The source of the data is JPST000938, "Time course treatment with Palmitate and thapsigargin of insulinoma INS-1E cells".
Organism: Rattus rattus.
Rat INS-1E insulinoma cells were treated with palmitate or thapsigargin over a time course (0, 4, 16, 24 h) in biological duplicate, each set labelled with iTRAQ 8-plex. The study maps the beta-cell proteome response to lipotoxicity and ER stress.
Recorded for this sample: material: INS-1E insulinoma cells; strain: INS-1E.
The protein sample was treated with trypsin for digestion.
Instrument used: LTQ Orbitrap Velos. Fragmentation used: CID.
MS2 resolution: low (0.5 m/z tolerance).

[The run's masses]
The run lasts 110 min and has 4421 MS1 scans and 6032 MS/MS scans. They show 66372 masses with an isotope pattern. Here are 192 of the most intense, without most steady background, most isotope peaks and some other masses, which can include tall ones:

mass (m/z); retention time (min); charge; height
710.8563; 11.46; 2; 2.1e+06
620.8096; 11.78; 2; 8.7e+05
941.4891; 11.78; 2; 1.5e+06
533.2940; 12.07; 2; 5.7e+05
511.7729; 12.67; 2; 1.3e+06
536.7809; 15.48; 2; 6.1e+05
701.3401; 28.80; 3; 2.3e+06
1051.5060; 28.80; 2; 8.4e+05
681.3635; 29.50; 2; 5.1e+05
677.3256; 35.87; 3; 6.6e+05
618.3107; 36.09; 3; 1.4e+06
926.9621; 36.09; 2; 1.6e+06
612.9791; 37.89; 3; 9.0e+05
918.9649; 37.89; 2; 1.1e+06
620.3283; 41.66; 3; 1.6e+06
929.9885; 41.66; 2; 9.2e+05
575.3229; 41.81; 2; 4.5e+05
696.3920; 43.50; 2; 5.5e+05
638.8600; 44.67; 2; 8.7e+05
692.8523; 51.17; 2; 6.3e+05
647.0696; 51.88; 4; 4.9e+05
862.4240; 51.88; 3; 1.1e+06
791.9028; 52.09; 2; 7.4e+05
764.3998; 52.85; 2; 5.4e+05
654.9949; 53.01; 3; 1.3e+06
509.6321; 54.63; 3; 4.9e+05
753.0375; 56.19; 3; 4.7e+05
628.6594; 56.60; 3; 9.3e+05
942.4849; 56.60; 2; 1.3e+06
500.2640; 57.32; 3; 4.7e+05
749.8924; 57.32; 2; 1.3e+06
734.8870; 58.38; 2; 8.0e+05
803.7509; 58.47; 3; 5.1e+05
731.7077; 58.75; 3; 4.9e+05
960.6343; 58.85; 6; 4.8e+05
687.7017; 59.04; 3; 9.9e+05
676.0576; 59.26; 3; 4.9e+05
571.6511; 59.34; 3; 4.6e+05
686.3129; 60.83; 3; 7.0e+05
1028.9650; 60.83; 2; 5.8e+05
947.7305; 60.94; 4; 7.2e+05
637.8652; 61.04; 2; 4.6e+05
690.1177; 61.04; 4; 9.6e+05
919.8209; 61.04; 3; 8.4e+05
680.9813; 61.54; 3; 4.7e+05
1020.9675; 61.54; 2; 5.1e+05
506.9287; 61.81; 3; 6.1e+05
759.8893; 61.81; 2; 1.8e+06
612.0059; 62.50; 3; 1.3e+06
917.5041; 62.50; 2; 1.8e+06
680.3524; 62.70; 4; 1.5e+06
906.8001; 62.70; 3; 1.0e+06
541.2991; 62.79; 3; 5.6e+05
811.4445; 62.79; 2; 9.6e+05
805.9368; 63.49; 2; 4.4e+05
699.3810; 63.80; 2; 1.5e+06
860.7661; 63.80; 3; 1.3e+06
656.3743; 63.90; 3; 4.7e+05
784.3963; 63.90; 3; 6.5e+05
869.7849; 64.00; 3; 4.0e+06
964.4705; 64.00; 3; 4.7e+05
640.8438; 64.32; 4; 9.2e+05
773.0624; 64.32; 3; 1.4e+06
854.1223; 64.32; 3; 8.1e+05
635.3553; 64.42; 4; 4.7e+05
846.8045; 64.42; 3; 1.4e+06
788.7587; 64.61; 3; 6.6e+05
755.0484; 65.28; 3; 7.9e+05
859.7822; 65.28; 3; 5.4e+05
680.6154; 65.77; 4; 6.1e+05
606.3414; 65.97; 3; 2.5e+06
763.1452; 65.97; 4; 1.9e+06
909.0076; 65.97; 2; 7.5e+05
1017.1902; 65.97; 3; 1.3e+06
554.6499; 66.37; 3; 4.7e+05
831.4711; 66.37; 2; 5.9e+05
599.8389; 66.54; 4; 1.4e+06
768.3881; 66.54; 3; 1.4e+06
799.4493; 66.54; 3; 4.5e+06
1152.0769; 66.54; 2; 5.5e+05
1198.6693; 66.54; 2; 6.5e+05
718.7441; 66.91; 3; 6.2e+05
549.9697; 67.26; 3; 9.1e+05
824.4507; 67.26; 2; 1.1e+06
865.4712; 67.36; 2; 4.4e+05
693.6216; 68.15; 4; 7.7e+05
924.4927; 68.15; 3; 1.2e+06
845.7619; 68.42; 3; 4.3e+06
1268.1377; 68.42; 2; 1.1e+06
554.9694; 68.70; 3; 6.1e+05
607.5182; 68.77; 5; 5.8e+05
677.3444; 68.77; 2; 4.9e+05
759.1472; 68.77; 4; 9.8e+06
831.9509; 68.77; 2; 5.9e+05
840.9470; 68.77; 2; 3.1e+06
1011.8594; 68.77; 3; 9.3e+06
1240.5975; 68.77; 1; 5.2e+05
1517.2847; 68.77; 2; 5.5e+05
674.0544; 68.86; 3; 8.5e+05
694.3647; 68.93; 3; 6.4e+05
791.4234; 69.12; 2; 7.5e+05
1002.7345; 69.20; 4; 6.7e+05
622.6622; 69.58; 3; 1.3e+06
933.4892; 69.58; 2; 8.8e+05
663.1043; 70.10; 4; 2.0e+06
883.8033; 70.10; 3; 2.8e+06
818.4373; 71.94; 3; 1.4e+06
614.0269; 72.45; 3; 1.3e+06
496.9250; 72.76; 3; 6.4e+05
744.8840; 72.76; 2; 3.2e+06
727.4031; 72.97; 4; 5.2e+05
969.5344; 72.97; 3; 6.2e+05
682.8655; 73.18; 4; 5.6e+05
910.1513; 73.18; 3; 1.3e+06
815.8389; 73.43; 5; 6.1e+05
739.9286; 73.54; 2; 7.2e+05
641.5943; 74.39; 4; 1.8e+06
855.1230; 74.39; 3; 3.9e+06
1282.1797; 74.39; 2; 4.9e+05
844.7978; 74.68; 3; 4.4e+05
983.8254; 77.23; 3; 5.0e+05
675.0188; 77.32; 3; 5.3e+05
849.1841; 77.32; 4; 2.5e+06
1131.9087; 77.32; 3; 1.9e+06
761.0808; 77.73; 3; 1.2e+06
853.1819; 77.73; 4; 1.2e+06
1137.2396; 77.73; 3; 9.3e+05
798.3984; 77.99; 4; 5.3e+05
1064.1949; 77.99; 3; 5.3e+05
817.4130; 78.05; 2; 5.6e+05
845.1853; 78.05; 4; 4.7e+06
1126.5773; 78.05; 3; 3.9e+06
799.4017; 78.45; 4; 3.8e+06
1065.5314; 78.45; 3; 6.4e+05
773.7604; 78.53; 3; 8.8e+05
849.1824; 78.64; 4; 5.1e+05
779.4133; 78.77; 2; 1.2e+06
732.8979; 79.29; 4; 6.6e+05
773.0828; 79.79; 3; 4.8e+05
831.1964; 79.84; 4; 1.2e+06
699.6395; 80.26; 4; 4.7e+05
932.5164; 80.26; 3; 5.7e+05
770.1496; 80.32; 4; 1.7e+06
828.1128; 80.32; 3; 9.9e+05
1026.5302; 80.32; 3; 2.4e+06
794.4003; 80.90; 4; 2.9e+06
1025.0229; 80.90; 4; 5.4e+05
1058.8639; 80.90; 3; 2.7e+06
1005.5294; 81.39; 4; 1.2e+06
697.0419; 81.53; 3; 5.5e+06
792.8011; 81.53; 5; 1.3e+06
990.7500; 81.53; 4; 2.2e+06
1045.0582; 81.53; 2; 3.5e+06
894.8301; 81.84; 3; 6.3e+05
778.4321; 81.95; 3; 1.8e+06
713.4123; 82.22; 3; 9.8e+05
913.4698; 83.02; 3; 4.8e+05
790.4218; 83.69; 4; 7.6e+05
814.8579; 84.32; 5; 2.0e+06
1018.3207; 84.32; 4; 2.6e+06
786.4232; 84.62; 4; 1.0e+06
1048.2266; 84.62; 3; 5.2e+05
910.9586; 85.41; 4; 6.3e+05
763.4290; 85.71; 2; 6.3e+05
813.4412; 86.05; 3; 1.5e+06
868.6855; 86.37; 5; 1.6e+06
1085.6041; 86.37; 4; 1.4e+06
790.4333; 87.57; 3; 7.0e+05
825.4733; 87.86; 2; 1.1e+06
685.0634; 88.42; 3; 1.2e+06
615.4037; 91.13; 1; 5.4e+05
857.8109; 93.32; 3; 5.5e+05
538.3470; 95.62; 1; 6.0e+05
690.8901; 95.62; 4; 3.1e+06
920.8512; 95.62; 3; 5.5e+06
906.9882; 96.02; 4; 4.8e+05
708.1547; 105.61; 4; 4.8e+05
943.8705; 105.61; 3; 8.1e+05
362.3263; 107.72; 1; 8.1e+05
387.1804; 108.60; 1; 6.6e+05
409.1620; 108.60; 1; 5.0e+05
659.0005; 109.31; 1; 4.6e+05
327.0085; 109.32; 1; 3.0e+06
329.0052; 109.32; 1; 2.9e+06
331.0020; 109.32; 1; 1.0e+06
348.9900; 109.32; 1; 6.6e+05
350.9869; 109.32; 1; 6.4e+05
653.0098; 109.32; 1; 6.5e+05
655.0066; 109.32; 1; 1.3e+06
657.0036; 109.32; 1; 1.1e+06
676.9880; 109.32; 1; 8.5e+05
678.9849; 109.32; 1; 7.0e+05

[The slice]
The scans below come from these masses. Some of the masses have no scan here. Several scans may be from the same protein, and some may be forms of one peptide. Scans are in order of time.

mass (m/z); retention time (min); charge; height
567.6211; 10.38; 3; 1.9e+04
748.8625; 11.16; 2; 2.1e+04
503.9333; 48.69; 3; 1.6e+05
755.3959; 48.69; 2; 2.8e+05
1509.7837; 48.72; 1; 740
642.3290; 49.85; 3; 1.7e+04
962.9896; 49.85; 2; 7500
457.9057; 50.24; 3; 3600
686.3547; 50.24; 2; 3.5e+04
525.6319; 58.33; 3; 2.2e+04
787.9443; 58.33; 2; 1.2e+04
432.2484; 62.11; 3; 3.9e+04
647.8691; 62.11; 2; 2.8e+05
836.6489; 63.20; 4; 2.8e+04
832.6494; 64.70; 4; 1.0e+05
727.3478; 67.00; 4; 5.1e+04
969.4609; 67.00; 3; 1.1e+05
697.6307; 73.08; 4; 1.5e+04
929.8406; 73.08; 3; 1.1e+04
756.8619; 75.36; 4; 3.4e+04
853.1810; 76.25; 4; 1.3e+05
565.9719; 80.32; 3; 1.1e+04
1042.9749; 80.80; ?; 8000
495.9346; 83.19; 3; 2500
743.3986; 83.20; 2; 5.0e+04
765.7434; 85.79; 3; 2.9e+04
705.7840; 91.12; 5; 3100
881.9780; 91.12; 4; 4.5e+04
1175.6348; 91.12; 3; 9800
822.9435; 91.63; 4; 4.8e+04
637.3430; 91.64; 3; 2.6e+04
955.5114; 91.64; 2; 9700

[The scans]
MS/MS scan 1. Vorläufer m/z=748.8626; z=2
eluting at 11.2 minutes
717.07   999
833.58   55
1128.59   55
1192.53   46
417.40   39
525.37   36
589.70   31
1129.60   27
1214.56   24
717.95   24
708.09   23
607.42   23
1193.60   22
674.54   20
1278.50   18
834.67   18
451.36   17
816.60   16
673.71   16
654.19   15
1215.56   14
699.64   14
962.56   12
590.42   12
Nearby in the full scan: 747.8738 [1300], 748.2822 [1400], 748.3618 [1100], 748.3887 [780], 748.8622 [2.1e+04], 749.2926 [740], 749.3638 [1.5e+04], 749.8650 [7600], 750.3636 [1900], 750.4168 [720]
Proposed peptide: [+42.0106]-M[+15.9949]EESEPERK[+304.2054] (0.90)
From: Probable ATP-dependent RNA helicase DDX41 (Ddx41, A6KAR2, Rattus norvegicus)
Identified fragments: 451.36 [y1+]; 607.42 [y2+]; 833.58 [y4+]; 417.40 [y4++]; 525.37 [y6++]; 834.67 [y4+ iso1]

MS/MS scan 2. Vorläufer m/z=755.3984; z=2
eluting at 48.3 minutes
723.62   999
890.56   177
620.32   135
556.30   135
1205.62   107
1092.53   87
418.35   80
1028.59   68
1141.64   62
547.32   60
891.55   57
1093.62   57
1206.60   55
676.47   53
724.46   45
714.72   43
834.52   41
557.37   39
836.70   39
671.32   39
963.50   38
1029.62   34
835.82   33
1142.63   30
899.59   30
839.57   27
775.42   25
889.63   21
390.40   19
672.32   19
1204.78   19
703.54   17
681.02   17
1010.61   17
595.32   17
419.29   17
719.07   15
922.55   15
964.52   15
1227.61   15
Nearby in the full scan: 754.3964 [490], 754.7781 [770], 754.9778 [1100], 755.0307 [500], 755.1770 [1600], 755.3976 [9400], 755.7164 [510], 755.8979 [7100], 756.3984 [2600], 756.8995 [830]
Proposed peptide: [+304.2054]-IEEVDAQM[+15.9949]VR (0.99)
From: Cytochrome b-c1 complex subunit 1, mitochondrial (Uqcrc1, Q68FY0, Rattus norvegicus)
Identified fragments: 620.32 [y5+]; 834.52 [y7+]; 963.50 [y8+]; 1092.53 [y9+]; 418.35 [b1+]; 547.32 [b2+]; 676.47 [b3+]; 775.42 [b4+]; 890.56 [b5+]; 419.29 [b1+ iso1]; 891.55 [b5+ iso1]; 964.52 [y8+ iso1]; 1093.62 [y9+ iso1]

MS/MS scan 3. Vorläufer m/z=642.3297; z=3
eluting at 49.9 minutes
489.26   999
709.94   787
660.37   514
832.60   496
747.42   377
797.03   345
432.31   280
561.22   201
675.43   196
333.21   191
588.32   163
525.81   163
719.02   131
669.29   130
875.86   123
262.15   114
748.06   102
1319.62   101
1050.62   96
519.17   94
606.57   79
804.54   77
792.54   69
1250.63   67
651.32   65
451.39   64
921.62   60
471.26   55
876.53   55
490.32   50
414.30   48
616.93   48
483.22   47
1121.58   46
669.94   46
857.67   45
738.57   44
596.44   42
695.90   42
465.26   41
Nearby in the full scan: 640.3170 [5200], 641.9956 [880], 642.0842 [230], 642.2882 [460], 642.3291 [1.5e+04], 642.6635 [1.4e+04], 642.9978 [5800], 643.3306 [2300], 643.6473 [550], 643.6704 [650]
Proposed peptide: [+304.2054]-TLSGEEEAESVGVASR (0.99)
From: BLOC-1-related complex subunit 6 (Borcs6, Q66H43, Rattus norvegicus)
Identified fragments: 262.15 [y2+]; 333.21 [y3+]; 432.31 [y4+]; 489.26 [y5+]; 588.32 [y6+]; 675.43 [y7+]; 804.54 [y8+]; 1319.62 [y13+]; 660.37 [y13++]; 519.17 [b2+]; 606.57 [b3+]; 792.54 [b5+]; 921.62 [b6+]; 1050.62 [b7+]; 525.81 [b7++]; 1121.58 [b8+]; 561.22 [b8++]; 1250.63 [b9+]; 669.29 [b10++]; 719.02 [b11++]; 747.42 [b12++]; 797.03 [b13++]; 832.60 [b14++]; 875.86 [b15++]; 414.30 [y4-H2O+]; 471.26 [y5-H2O+]; 651.32 [y13-H2O++]; 616.93 [b9-H2O++]; 709.94 [b11-H2O++]; 738.57 [b12-H2O++]; 490.32 [y5+ iso1]

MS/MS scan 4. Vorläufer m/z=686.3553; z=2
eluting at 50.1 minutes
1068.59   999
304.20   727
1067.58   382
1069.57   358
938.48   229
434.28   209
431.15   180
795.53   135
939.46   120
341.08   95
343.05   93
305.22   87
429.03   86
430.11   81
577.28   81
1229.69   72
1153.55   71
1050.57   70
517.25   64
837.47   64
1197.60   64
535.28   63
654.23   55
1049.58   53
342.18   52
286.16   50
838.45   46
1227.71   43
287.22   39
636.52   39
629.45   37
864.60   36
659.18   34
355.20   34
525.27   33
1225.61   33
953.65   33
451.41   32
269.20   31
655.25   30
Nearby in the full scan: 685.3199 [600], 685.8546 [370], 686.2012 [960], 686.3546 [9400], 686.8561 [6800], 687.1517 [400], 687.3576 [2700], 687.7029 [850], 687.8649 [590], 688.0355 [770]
Proposed peptide: [+304.2054]-ETFLSADER (0.99)
From: Phosphoinositide 3-kinase regulatory subunit 4 (Pik3r4, P0C0R5, Rattus norvegicus)
Identified fragments: 304.20 [y2+]; 577.28 [y5+]; 837.47 [y7+]; 938.48 [y8+]; 434.28 [b1+]; 535.28 [b2+]; 795.53 [b4+]; 953.65 [b6+]; 1068.59 [b7+]; 1197.60 [b8+]; 286.16 [y2-H2O+]; 517.25 [b2-H2O+]; 864.60 [b5-H2O+]; 1050.57 [b7-H2O+]; 939.46 [y8+ iso1]; 1069.57 [b7+ iso1]

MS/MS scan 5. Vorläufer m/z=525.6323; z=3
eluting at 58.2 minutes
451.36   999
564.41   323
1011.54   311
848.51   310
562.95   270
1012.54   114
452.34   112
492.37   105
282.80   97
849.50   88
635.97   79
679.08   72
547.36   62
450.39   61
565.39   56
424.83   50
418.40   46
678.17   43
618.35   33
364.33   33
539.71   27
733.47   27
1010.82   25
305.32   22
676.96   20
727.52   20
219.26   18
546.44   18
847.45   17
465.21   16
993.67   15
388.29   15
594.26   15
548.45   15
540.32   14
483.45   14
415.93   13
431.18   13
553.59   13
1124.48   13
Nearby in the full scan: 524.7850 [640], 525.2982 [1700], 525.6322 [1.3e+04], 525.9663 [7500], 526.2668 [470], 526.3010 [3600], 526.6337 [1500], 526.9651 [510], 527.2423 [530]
Proposed peptide: [+304.2054]-LEADDYLK[+304.2054] (0.99)
From: Phosphoinositide 3-kinase regulatory subunit 4 (Pik3r4, P0C0R5, Rattus norvegicus)
Identified fragments: 451.36 [y1+]; 564.41 [y2+]; 282.80 [y2++]; 727.52 [y3+]; 364.33 [y3++]; 418.40 [b1+]; 547.36 [b2+]; 618.35 [b3+]; 733.47 [b4+]; 848.51 [b5+]; 424.83 [b5++]; 1011.54 [b6+]; 562.95 [b7++]; 452.34 [y1+ iso1]; 548.45 [b2+ iso1]; 565.39 [y2+ iso1]; 849.50 [b5+ iso1]; 1012.54 [b6+ iso1]

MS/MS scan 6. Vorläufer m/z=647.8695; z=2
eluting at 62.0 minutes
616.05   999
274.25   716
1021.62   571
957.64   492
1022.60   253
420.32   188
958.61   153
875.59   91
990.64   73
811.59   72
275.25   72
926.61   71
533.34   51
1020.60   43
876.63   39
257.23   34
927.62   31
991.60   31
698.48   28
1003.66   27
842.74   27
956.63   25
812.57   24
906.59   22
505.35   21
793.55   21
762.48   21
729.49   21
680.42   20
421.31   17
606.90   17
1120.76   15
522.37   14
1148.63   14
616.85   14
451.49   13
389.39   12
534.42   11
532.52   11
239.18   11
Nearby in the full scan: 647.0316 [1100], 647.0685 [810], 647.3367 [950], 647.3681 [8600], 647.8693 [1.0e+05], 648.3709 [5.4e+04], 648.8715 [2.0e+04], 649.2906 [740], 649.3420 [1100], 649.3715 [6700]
Proposed peptide: [+304.2054]-DIM[+15.9949]LIDVR (0.99)
From: Thiosulfate sulfurtransferase like domain containing 3 (Tstd3, A0ABK0LHM8, Rattus norvegicus)
Identified fragments: 274.25 [y2+]; 762.48 [y6+]; 875.59 [y7+]; 420.32 [b1+]; 533.34 [b2+]; 680.42 [b3+]; 793.55 [b4+]; 906.59 [b5+]; 1021.62 [b6+]; 1120.76 [b7+]; 257.23 [y2-NH3+]; 1003.66 [b6-H2O+]; 505.35 [a2+]; 421.31 [b1+ iso1]; 534.42 [b2+ iso1]; 876.63 [y7+ iso1]; 1022.60 [b6+ iso1]

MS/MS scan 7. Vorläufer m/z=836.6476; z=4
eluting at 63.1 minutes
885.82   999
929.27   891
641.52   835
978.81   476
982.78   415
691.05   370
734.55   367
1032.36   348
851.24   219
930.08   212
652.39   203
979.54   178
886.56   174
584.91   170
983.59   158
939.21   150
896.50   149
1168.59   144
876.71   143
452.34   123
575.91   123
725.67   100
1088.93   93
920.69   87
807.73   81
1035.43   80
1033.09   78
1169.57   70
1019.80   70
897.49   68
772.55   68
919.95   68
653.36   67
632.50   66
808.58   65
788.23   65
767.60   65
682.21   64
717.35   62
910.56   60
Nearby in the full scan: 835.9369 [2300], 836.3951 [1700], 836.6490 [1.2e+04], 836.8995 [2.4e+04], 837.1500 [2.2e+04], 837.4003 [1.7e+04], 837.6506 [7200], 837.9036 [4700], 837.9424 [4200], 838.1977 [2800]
Proposed peptide: [+304.2054]-M[+15.9949]TVDESGQLVSC[+57.0215]SM[+31.9898]DDTVRYTNLTLR (0.35) or something unlisted (0.65)
From: WD repeat-containing protein 1 (Wdr1, Q5RKI0, Rattus norvegicus), if the peptide is right
Identified fragments: 717.35 [y6+]; 939.21 [y15++]; 982.78 [y16++]; 1032.36 [y17++]; 1088.93 [y18++]; 452.34 [b1+]; 652.39 [b3+]; 767.60 [b4+]; 896.50 [b5+]; 1168.59 [b8+]; 584.91 [b8++]; 641.52 [b9++]; 691.05 [b10++]; 653.36 [b3+ iso1]; 897.49 [b5+ iso1]; 1169.57 [b8+ iso1]

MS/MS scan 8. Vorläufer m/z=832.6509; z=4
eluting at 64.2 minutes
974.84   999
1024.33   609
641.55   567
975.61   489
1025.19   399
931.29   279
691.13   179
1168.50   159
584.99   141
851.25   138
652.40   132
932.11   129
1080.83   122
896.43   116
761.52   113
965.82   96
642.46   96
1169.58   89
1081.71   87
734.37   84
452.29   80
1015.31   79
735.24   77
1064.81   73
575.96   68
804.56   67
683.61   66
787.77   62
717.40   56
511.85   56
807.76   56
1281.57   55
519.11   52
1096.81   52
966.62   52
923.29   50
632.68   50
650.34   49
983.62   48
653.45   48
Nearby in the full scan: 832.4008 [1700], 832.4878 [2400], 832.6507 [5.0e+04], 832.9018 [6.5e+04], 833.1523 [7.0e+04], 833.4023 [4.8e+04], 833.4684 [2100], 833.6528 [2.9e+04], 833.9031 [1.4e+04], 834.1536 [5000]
Proposed peptide: [+304.2054]-M[+15.9949]TVDESGQLVSC[+57.0215]SM[+15.9949]DDTVRYTNLTLR (0.99)
From: WD repeat-containing protein 1 (Wdr1, Q5RKI0, Rattus norvegicus)
Identified fragments: 717.40 [y6+]; 519.11 [y8++]; 807.76 [y13++]; 851.25 [y14++]; 974.84 [y16++]; 1024.33 [y17++]; 1080.83 [y18++]; 452.29 [b1+]; 652.40 [b3+]; 896.43 [b5+]; 983.62 [b6+]; 1168.50 [b8+]; 584.99 [b8++]; 1281.57 [b9+]; 641.55 [b9++]; 691.13 [b10++]; 734.37 [b11++ or y12++]; 931.29 [y15++ or b14++]; 653.45 [b3+ iso1]; 1169.58 [b8+ iso1]

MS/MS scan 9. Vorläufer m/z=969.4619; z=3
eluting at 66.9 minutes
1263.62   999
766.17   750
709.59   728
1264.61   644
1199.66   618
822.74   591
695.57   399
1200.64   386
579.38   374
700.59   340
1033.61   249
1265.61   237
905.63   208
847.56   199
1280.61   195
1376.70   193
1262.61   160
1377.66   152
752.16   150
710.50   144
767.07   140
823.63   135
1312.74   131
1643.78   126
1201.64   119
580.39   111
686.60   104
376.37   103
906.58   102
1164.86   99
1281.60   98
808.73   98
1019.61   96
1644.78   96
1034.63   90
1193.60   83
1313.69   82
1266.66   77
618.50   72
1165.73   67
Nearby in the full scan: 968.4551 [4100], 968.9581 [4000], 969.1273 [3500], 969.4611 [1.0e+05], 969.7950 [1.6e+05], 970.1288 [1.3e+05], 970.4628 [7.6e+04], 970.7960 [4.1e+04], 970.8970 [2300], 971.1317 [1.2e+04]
Proposed peptide: [+304.2054]-ALENDADC[+57.0215]SHLLPM[+15.9949]NPNDGSLFR (0.99)
From: Plastin 1 (Pls1, A0A0G2QC04, Rattus norvegicus)
Identified fragments: 579.38 [y5+]; 905.63 [y8+]; 1019.61 [y9+]; 1263.62 [y11+]; 1376.70 [y12+]; 376.37 [b1+]; 618.50 [b3+]; 847.56 [b5+]; 1033.61 [b7+]; 1193.60 [b8+]; 1280.61 [b9+]; 709.59 [b10++]; 766.17 [b11++]; 1643.78 [b12+]; 822.74 [b12++]; 1164.86 [b18++]; 1262.61 [b9-H2O+]; 580.39 [y5+ iso1]; 906.58 [y8+ iso1]; 1034.63 [b7+ iso1]; 1264.61 [y11+ iso1]; 1281.60 [b9+ iso1]; 1377.66 [y12+ iso1]; 1644.78 [b12+ iso1]

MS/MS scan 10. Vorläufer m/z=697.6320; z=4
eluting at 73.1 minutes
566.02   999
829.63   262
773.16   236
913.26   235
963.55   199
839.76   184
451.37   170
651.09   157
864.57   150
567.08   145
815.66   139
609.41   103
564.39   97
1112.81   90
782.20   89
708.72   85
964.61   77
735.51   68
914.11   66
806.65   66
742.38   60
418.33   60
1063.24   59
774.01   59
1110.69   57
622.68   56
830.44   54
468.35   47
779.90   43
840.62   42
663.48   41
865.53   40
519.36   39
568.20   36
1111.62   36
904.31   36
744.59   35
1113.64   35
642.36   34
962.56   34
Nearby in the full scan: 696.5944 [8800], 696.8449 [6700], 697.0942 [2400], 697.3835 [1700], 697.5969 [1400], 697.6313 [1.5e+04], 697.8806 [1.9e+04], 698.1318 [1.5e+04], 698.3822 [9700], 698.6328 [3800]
Proposed peptide: [+304.2054]-LTSEEVFDM[+15.9949]DGIPRVDVLK[+304.2054] (0.99)
From: Serine/threonine-protein phosphatase 2B catalytic subunit beta isoform (Ppp3cb, P20651, Rattus norvegicus)
Identified fragments: 451.37 [y1+]; 564.39 [y2+]; 663.48 [y3+]; 566.02 [y7++]; 651.09 [y9++]; 708.72 [y10++]; 782.20 [y11++]; 839.76 [y12++]; 913.26 [y13++]; 609.41 [y13+++]; 962.56 [y14++]; 418.33 [b1+]; 519.36 [b2+]; 735.51 [b4+]; 864.57 [b5+]; 963.55 [b6+]; 1110.69 [b7+]; 744.59 [b10++]; 829.63 [b12++]; 1063.24 [b16++]; 773.16 [b11++ or y11-H2O++]; 1112.81 [b17++ or y7-H2O+]; 865.53 [b5+ iso1]; 964.61 [b6+ iso1]; 1111.62 [b7+ iso1]

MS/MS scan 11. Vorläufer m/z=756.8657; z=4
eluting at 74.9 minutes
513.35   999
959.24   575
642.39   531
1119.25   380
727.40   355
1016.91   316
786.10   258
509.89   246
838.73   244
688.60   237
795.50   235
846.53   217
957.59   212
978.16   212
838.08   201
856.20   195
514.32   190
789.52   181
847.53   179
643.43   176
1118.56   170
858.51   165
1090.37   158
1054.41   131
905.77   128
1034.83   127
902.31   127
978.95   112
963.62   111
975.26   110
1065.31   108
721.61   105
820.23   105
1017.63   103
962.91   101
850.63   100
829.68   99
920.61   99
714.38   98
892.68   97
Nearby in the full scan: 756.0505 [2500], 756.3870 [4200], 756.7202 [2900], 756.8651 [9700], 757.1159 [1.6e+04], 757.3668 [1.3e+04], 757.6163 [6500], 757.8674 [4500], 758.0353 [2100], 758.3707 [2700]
Proposed peptide: [+304.2054]-C[+57.0215]TYLVLDEADRM[+31.9898]LDM[+15.9949]GFEPQIR (0.30) or something unlisted (0.70)
From: RNA helicase (Ddx17, A6HSS3, Rattus norvegicus), if the peptide is right
Identified fragments: 513.35 [y4+]; 642.39 [y5+]; 789.52 [y6+]; 846.53 [y7+]; 959.24 [b13++]; 1016.91 [b14++]; 1118.56 [b16++]; 514.32 [y4+ iso1]; 643.43 [y5+ iso1]

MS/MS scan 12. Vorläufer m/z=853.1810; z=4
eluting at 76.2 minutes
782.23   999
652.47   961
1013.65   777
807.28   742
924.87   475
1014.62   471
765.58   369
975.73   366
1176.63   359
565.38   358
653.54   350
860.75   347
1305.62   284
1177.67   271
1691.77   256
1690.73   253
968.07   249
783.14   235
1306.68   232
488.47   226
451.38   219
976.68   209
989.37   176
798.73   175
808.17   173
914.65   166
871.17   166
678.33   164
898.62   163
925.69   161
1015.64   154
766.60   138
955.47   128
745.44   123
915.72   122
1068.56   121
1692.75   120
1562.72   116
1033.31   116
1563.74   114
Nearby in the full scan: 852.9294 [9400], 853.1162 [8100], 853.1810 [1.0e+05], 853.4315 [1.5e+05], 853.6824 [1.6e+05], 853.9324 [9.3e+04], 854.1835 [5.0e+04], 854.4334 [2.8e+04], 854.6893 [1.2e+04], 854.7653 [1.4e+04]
Proposed peptide: unknown

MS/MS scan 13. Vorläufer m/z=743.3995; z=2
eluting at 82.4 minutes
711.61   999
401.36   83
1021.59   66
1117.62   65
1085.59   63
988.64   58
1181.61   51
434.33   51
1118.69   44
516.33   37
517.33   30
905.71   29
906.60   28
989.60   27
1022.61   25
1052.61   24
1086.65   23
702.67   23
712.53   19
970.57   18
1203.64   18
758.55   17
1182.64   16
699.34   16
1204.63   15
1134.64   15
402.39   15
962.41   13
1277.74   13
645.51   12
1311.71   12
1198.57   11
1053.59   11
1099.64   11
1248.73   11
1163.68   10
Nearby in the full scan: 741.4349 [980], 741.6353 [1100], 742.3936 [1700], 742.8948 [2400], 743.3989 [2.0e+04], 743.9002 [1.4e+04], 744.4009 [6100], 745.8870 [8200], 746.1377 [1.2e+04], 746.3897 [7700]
Proposed peptide: [+304.2054]-EM[+15.9949]FLEDILR (0.90)
From: 3'-5' RNA helicase YTHDC2 (Ythdc2, A0A8I5ZKH1, Rattus norvegicus)
Identified fragments: 401.36 [y3+]; 516.33 [y4+]; 905.71 [y7+]; 1052.61 [y8+]; 434.33 [b1+]; 970.57 [b5+]; 1085.59 [b6+]; 1311.71 [b8+]; 1181.61 [b7-NH3+]; 402.39 [y3+ iso1]; 1053.59 [y8+ iso1]; 1086.65 [b6+ iso1]; 1182.64 [b7-NH3+ iso1]

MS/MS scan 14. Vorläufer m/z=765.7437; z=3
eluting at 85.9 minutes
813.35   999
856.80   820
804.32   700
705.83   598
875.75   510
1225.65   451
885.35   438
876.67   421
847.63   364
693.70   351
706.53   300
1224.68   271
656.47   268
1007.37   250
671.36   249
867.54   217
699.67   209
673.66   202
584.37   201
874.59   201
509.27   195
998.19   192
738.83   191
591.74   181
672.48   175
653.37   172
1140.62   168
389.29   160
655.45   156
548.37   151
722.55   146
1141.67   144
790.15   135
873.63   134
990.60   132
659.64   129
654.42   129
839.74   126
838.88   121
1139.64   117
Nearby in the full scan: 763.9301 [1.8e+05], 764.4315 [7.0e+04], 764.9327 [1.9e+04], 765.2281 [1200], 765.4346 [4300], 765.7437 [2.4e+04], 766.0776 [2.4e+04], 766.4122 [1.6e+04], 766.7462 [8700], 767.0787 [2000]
Proposed peptide: [+304.2054]-ALVAIGTHDLDTLSGPFTY (0.75) or something unlisted (0.25)
From: Phenylalanine--tRNA ligase beta subunit (Farsb, Q68FT7, Rattus norvegicus), if the peptide is right
Identified fragments: 584.37 [y5+]; 671.36 [y6+]; 659.64 [b4+]; 591.74 [b9++]; 705.83 [b11++]; 813.35 [b13++]; 856.80 [b14++]; 1007.37 [b17++]; 509.27 [y4-H2O+]; 653.37 [y6-H2O+]; 867.54 [y8-H2O+]; 847.63 [b14-H2O++]; 998.19 [b17-H2O++]; 885.35 [y8+ or b15++]

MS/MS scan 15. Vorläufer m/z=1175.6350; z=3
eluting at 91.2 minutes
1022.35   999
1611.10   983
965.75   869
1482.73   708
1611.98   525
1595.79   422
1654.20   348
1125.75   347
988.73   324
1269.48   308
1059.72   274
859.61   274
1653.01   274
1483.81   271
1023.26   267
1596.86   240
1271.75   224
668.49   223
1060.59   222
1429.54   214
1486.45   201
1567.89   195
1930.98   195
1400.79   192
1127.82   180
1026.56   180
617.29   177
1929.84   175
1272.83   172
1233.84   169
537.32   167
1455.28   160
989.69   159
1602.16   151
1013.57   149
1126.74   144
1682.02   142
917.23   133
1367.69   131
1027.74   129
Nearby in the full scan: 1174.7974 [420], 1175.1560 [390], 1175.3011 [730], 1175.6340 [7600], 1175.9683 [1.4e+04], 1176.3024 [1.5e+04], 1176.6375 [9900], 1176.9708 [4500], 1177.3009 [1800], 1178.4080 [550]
Proposed peptide: [+304.2054]-SYLTEQVNQDLPK[+304.2054]EVLAELEALEER (0.99)
From: Phosphoenolpyruvate carboxykinase [GTP], mitochondrial (Pck2, F1LQJ7, Rattus norvegicus)
Identified fragments: 617.29 [y5+]; 859.61 [y7+]; 988.73 [y8+]; 1059.72 [y9+]; 1271.75 [y11+]; 1400.79 [y12+]; 917.23 [y13++]; 965.75 [y14++]; 1022.35 [y15++]; 1429.54 [y22++]; 668.49 [b3+]; 1026.56 [b6+]; 1125.75 [b7+]; 1367.69 [b9+]; 1482.73 [b10+]; 1595.79 [b11+]; 1127.82 [b14++]; 1233.84 [b16++]; 1269.48 [b17++]; 1455.28 [b20++]; 1611.10 [b23++]; 537.32 [b2-H2O+]; 989.69 [y8+ iso1]; 1027.74 [b6+ iso1]; 1060.59 [y9+ iso1]; 1126.74 [b7+ iso1]; 1272.83 [y11+ iso1]; 1483.81 [b10+ iso1]; 1596.86 [b11+ iso1]

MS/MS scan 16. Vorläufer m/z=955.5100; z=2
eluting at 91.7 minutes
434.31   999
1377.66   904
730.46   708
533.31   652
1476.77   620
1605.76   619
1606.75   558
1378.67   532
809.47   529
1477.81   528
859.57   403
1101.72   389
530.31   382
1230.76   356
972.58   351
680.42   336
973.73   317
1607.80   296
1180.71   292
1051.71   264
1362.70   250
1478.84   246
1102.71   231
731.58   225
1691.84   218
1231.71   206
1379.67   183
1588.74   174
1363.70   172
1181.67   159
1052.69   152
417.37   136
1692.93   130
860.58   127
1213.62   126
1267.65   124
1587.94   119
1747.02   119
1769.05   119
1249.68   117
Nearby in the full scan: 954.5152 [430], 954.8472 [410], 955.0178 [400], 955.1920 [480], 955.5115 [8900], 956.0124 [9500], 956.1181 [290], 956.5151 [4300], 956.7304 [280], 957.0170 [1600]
Proposed peptide: [+304.2054]-EVFEEIESILQNR (0.99)
From: Secernin 3 (Scrn3, A0A0G2K189, Rattus norvegicus)
Identified fragments: 417.37 [y3+]; 530.31 [y4+]; 730.46 [y6+]; 859.57 [y7+]; 972.58 [y8+]; 1101.72 [y9+]; 1230.76 [y10+]; 1377.66 [y11+]; 1476.77 [y12+]; 434.31 [b1+]; 533.31 [b2+]; 680.42 [b3+]; 809.47 [b4+]; 1051.71 [b6+]; 1180.71 [b7+]; 1267.65 [b8+]; 1213.62 [y10-NH3+]; 1249.68 [b8-H2O+]; 1362.70 [b9-H2O+]; 731.58 [y6+ iso1]; 860.58 [y7+ iso1]; 1052.69 [b6+ iso1]; 1102.71 [y9+ iso1]; 1181.67 [b7+ iso1]; 1231.71 [y10+ iso1]; 1363.70 [b9-H2O+ iso1]; 1378.67 [y11+ iso1]; 1477.81 [y12+ iso1]

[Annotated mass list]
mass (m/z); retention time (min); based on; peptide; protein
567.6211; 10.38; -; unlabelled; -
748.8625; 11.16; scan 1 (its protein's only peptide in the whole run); [+42.0106]-M[+15.9949]EESEPERK[+304.2054]; Ddx41 (rests on one peptide)
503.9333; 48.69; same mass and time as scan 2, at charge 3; [+304.2054]-IEEVDAQM[+15.9949]VR; Uqcrc1
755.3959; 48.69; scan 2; [+304.2054]-IEEVDAQM[+15.9949]VR; Uqcrc1
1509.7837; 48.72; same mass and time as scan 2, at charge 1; [+304.2054]-IEEVDAQM[+15.9949]VR; Uqcrc1
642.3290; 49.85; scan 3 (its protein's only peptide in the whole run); [+304.2054]-TLSGEEEAESVGVASR; Borcs6 (rests on one peptide)
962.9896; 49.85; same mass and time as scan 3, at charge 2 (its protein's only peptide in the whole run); [+304.2054]-TLSGEEEAESVGVASR; Borcs6 (rests on one peptide)
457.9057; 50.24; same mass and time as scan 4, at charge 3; [+304.2054]-ETFLSADER; Pik3r4
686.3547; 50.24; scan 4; [+304.2054]-ETFLSADER; Pik3r4
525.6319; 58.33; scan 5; [+304.2054]-LEADDYLK[+304.2054]; Pik3r4
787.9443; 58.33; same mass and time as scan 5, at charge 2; [+304.2054]-LEADDYLK[+304.2054]; Pik3r4
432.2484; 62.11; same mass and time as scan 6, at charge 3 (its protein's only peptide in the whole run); [+304.2054]-DIM[+15.9949]LIDVR; Tstd3 (rests on one peptide)
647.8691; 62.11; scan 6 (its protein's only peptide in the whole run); [+304.2054]-DIM[+15.9949]LIDVR; Tstd3 (rests on one peptide)
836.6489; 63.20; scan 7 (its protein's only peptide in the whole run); [+304.2054]-M[+15.9949]TVDESGQLVSC[+57.0215]SM[+31.9898]DDTVRYTNLTLR (only a guess); Wdr1, if the peptide is right (rests on one peptide)
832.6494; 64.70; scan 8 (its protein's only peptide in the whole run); [+304.2054]-M[+15.9949]TVDESGQLVSC[+57.0215]SM[+15.9949]DDTVRYTNLTLR; Wdr1 (rests on one peptide)
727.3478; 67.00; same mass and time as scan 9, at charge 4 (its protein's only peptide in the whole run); [+304.2054]-ALENDADC[+57.0215]SHLLPM[+15.9949]NPNDGSLFR; Pls1 (rests on one peptide)
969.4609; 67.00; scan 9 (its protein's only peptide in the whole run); [+304.2054]-ALENDADC[+57.0215]SHLLPM[+15.9949]NPNDGSLFR; Pls1 (rests on one peptide)
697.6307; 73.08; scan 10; [+304.2054]-LTSEEVFDM[+15.9949]DGIPRVDVLK[+304.2054]; Ppp3cb
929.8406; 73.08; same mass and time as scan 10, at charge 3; [+304.2054]-LTSEEVFDM[+15.9949]DGIPRVDVLK[+304.2054]; Ppp3cb
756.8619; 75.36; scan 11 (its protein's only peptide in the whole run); [+304.2054]-C[+57.0215]TYLVLDEADRM[+31.9898]LDM[+15.9949]GFEPQIR (only a guess); Ddx17, if the peptide is right (rests on one peptide)
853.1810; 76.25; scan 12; unlabelled; -
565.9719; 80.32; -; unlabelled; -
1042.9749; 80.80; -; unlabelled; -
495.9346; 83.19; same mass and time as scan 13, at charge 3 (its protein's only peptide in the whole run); [+304.2054]-EM[+15.9949]FLEDILR; Ythdc2 (rests on one peptide)
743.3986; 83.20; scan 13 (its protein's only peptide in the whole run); [+304.2054]-EM[+15.9949]FLEDILR; Ythdc2 (rests on one peptide)
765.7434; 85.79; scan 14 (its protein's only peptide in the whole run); [+304.2054]-ALVAIGTHDLDTLSGPFTY (uncertain); Farsb, if the peptide is right (rests on one peptide)
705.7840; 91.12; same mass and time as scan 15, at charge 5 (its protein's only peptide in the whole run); [+304.2054]-SYLTEQVNQDLPK[+304.2054]EVLAELEALEER; Pck2 (rests on one peptide)
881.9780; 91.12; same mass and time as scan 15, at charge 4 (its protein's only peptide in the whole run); [+304.2054]-SYLTEQVNQDLPK[+304.2054]EVLAELEALEER; Pck2 (rests on one peptide)
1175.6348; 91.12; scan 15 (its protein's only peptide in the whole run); [+304.2054]-SYLTEQVNQDLPK[+304.2054]EVLAELEALEER; Pck2 (rests on one peptide)
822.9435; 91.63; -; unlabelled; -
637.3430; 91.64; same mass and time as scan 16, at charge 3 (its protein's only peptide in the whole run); [+304.2054]-EVFEEIESILQNR; Scrn3 (rests on one peptide)
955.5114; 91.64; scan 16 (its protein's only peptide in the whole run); [+304.2054]-EVFEEIESILQNR; Scrn3 (rests on one peptide)

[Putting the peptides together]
- Scans 4 and 5: 2 peptides of Phosphoinositide 3-kinase regulatory subunit 4 (Pik3r4, P0C0R5, Rattus norvegicus). These scans cover residues 302-309 and 334-342 of its 1358 residues.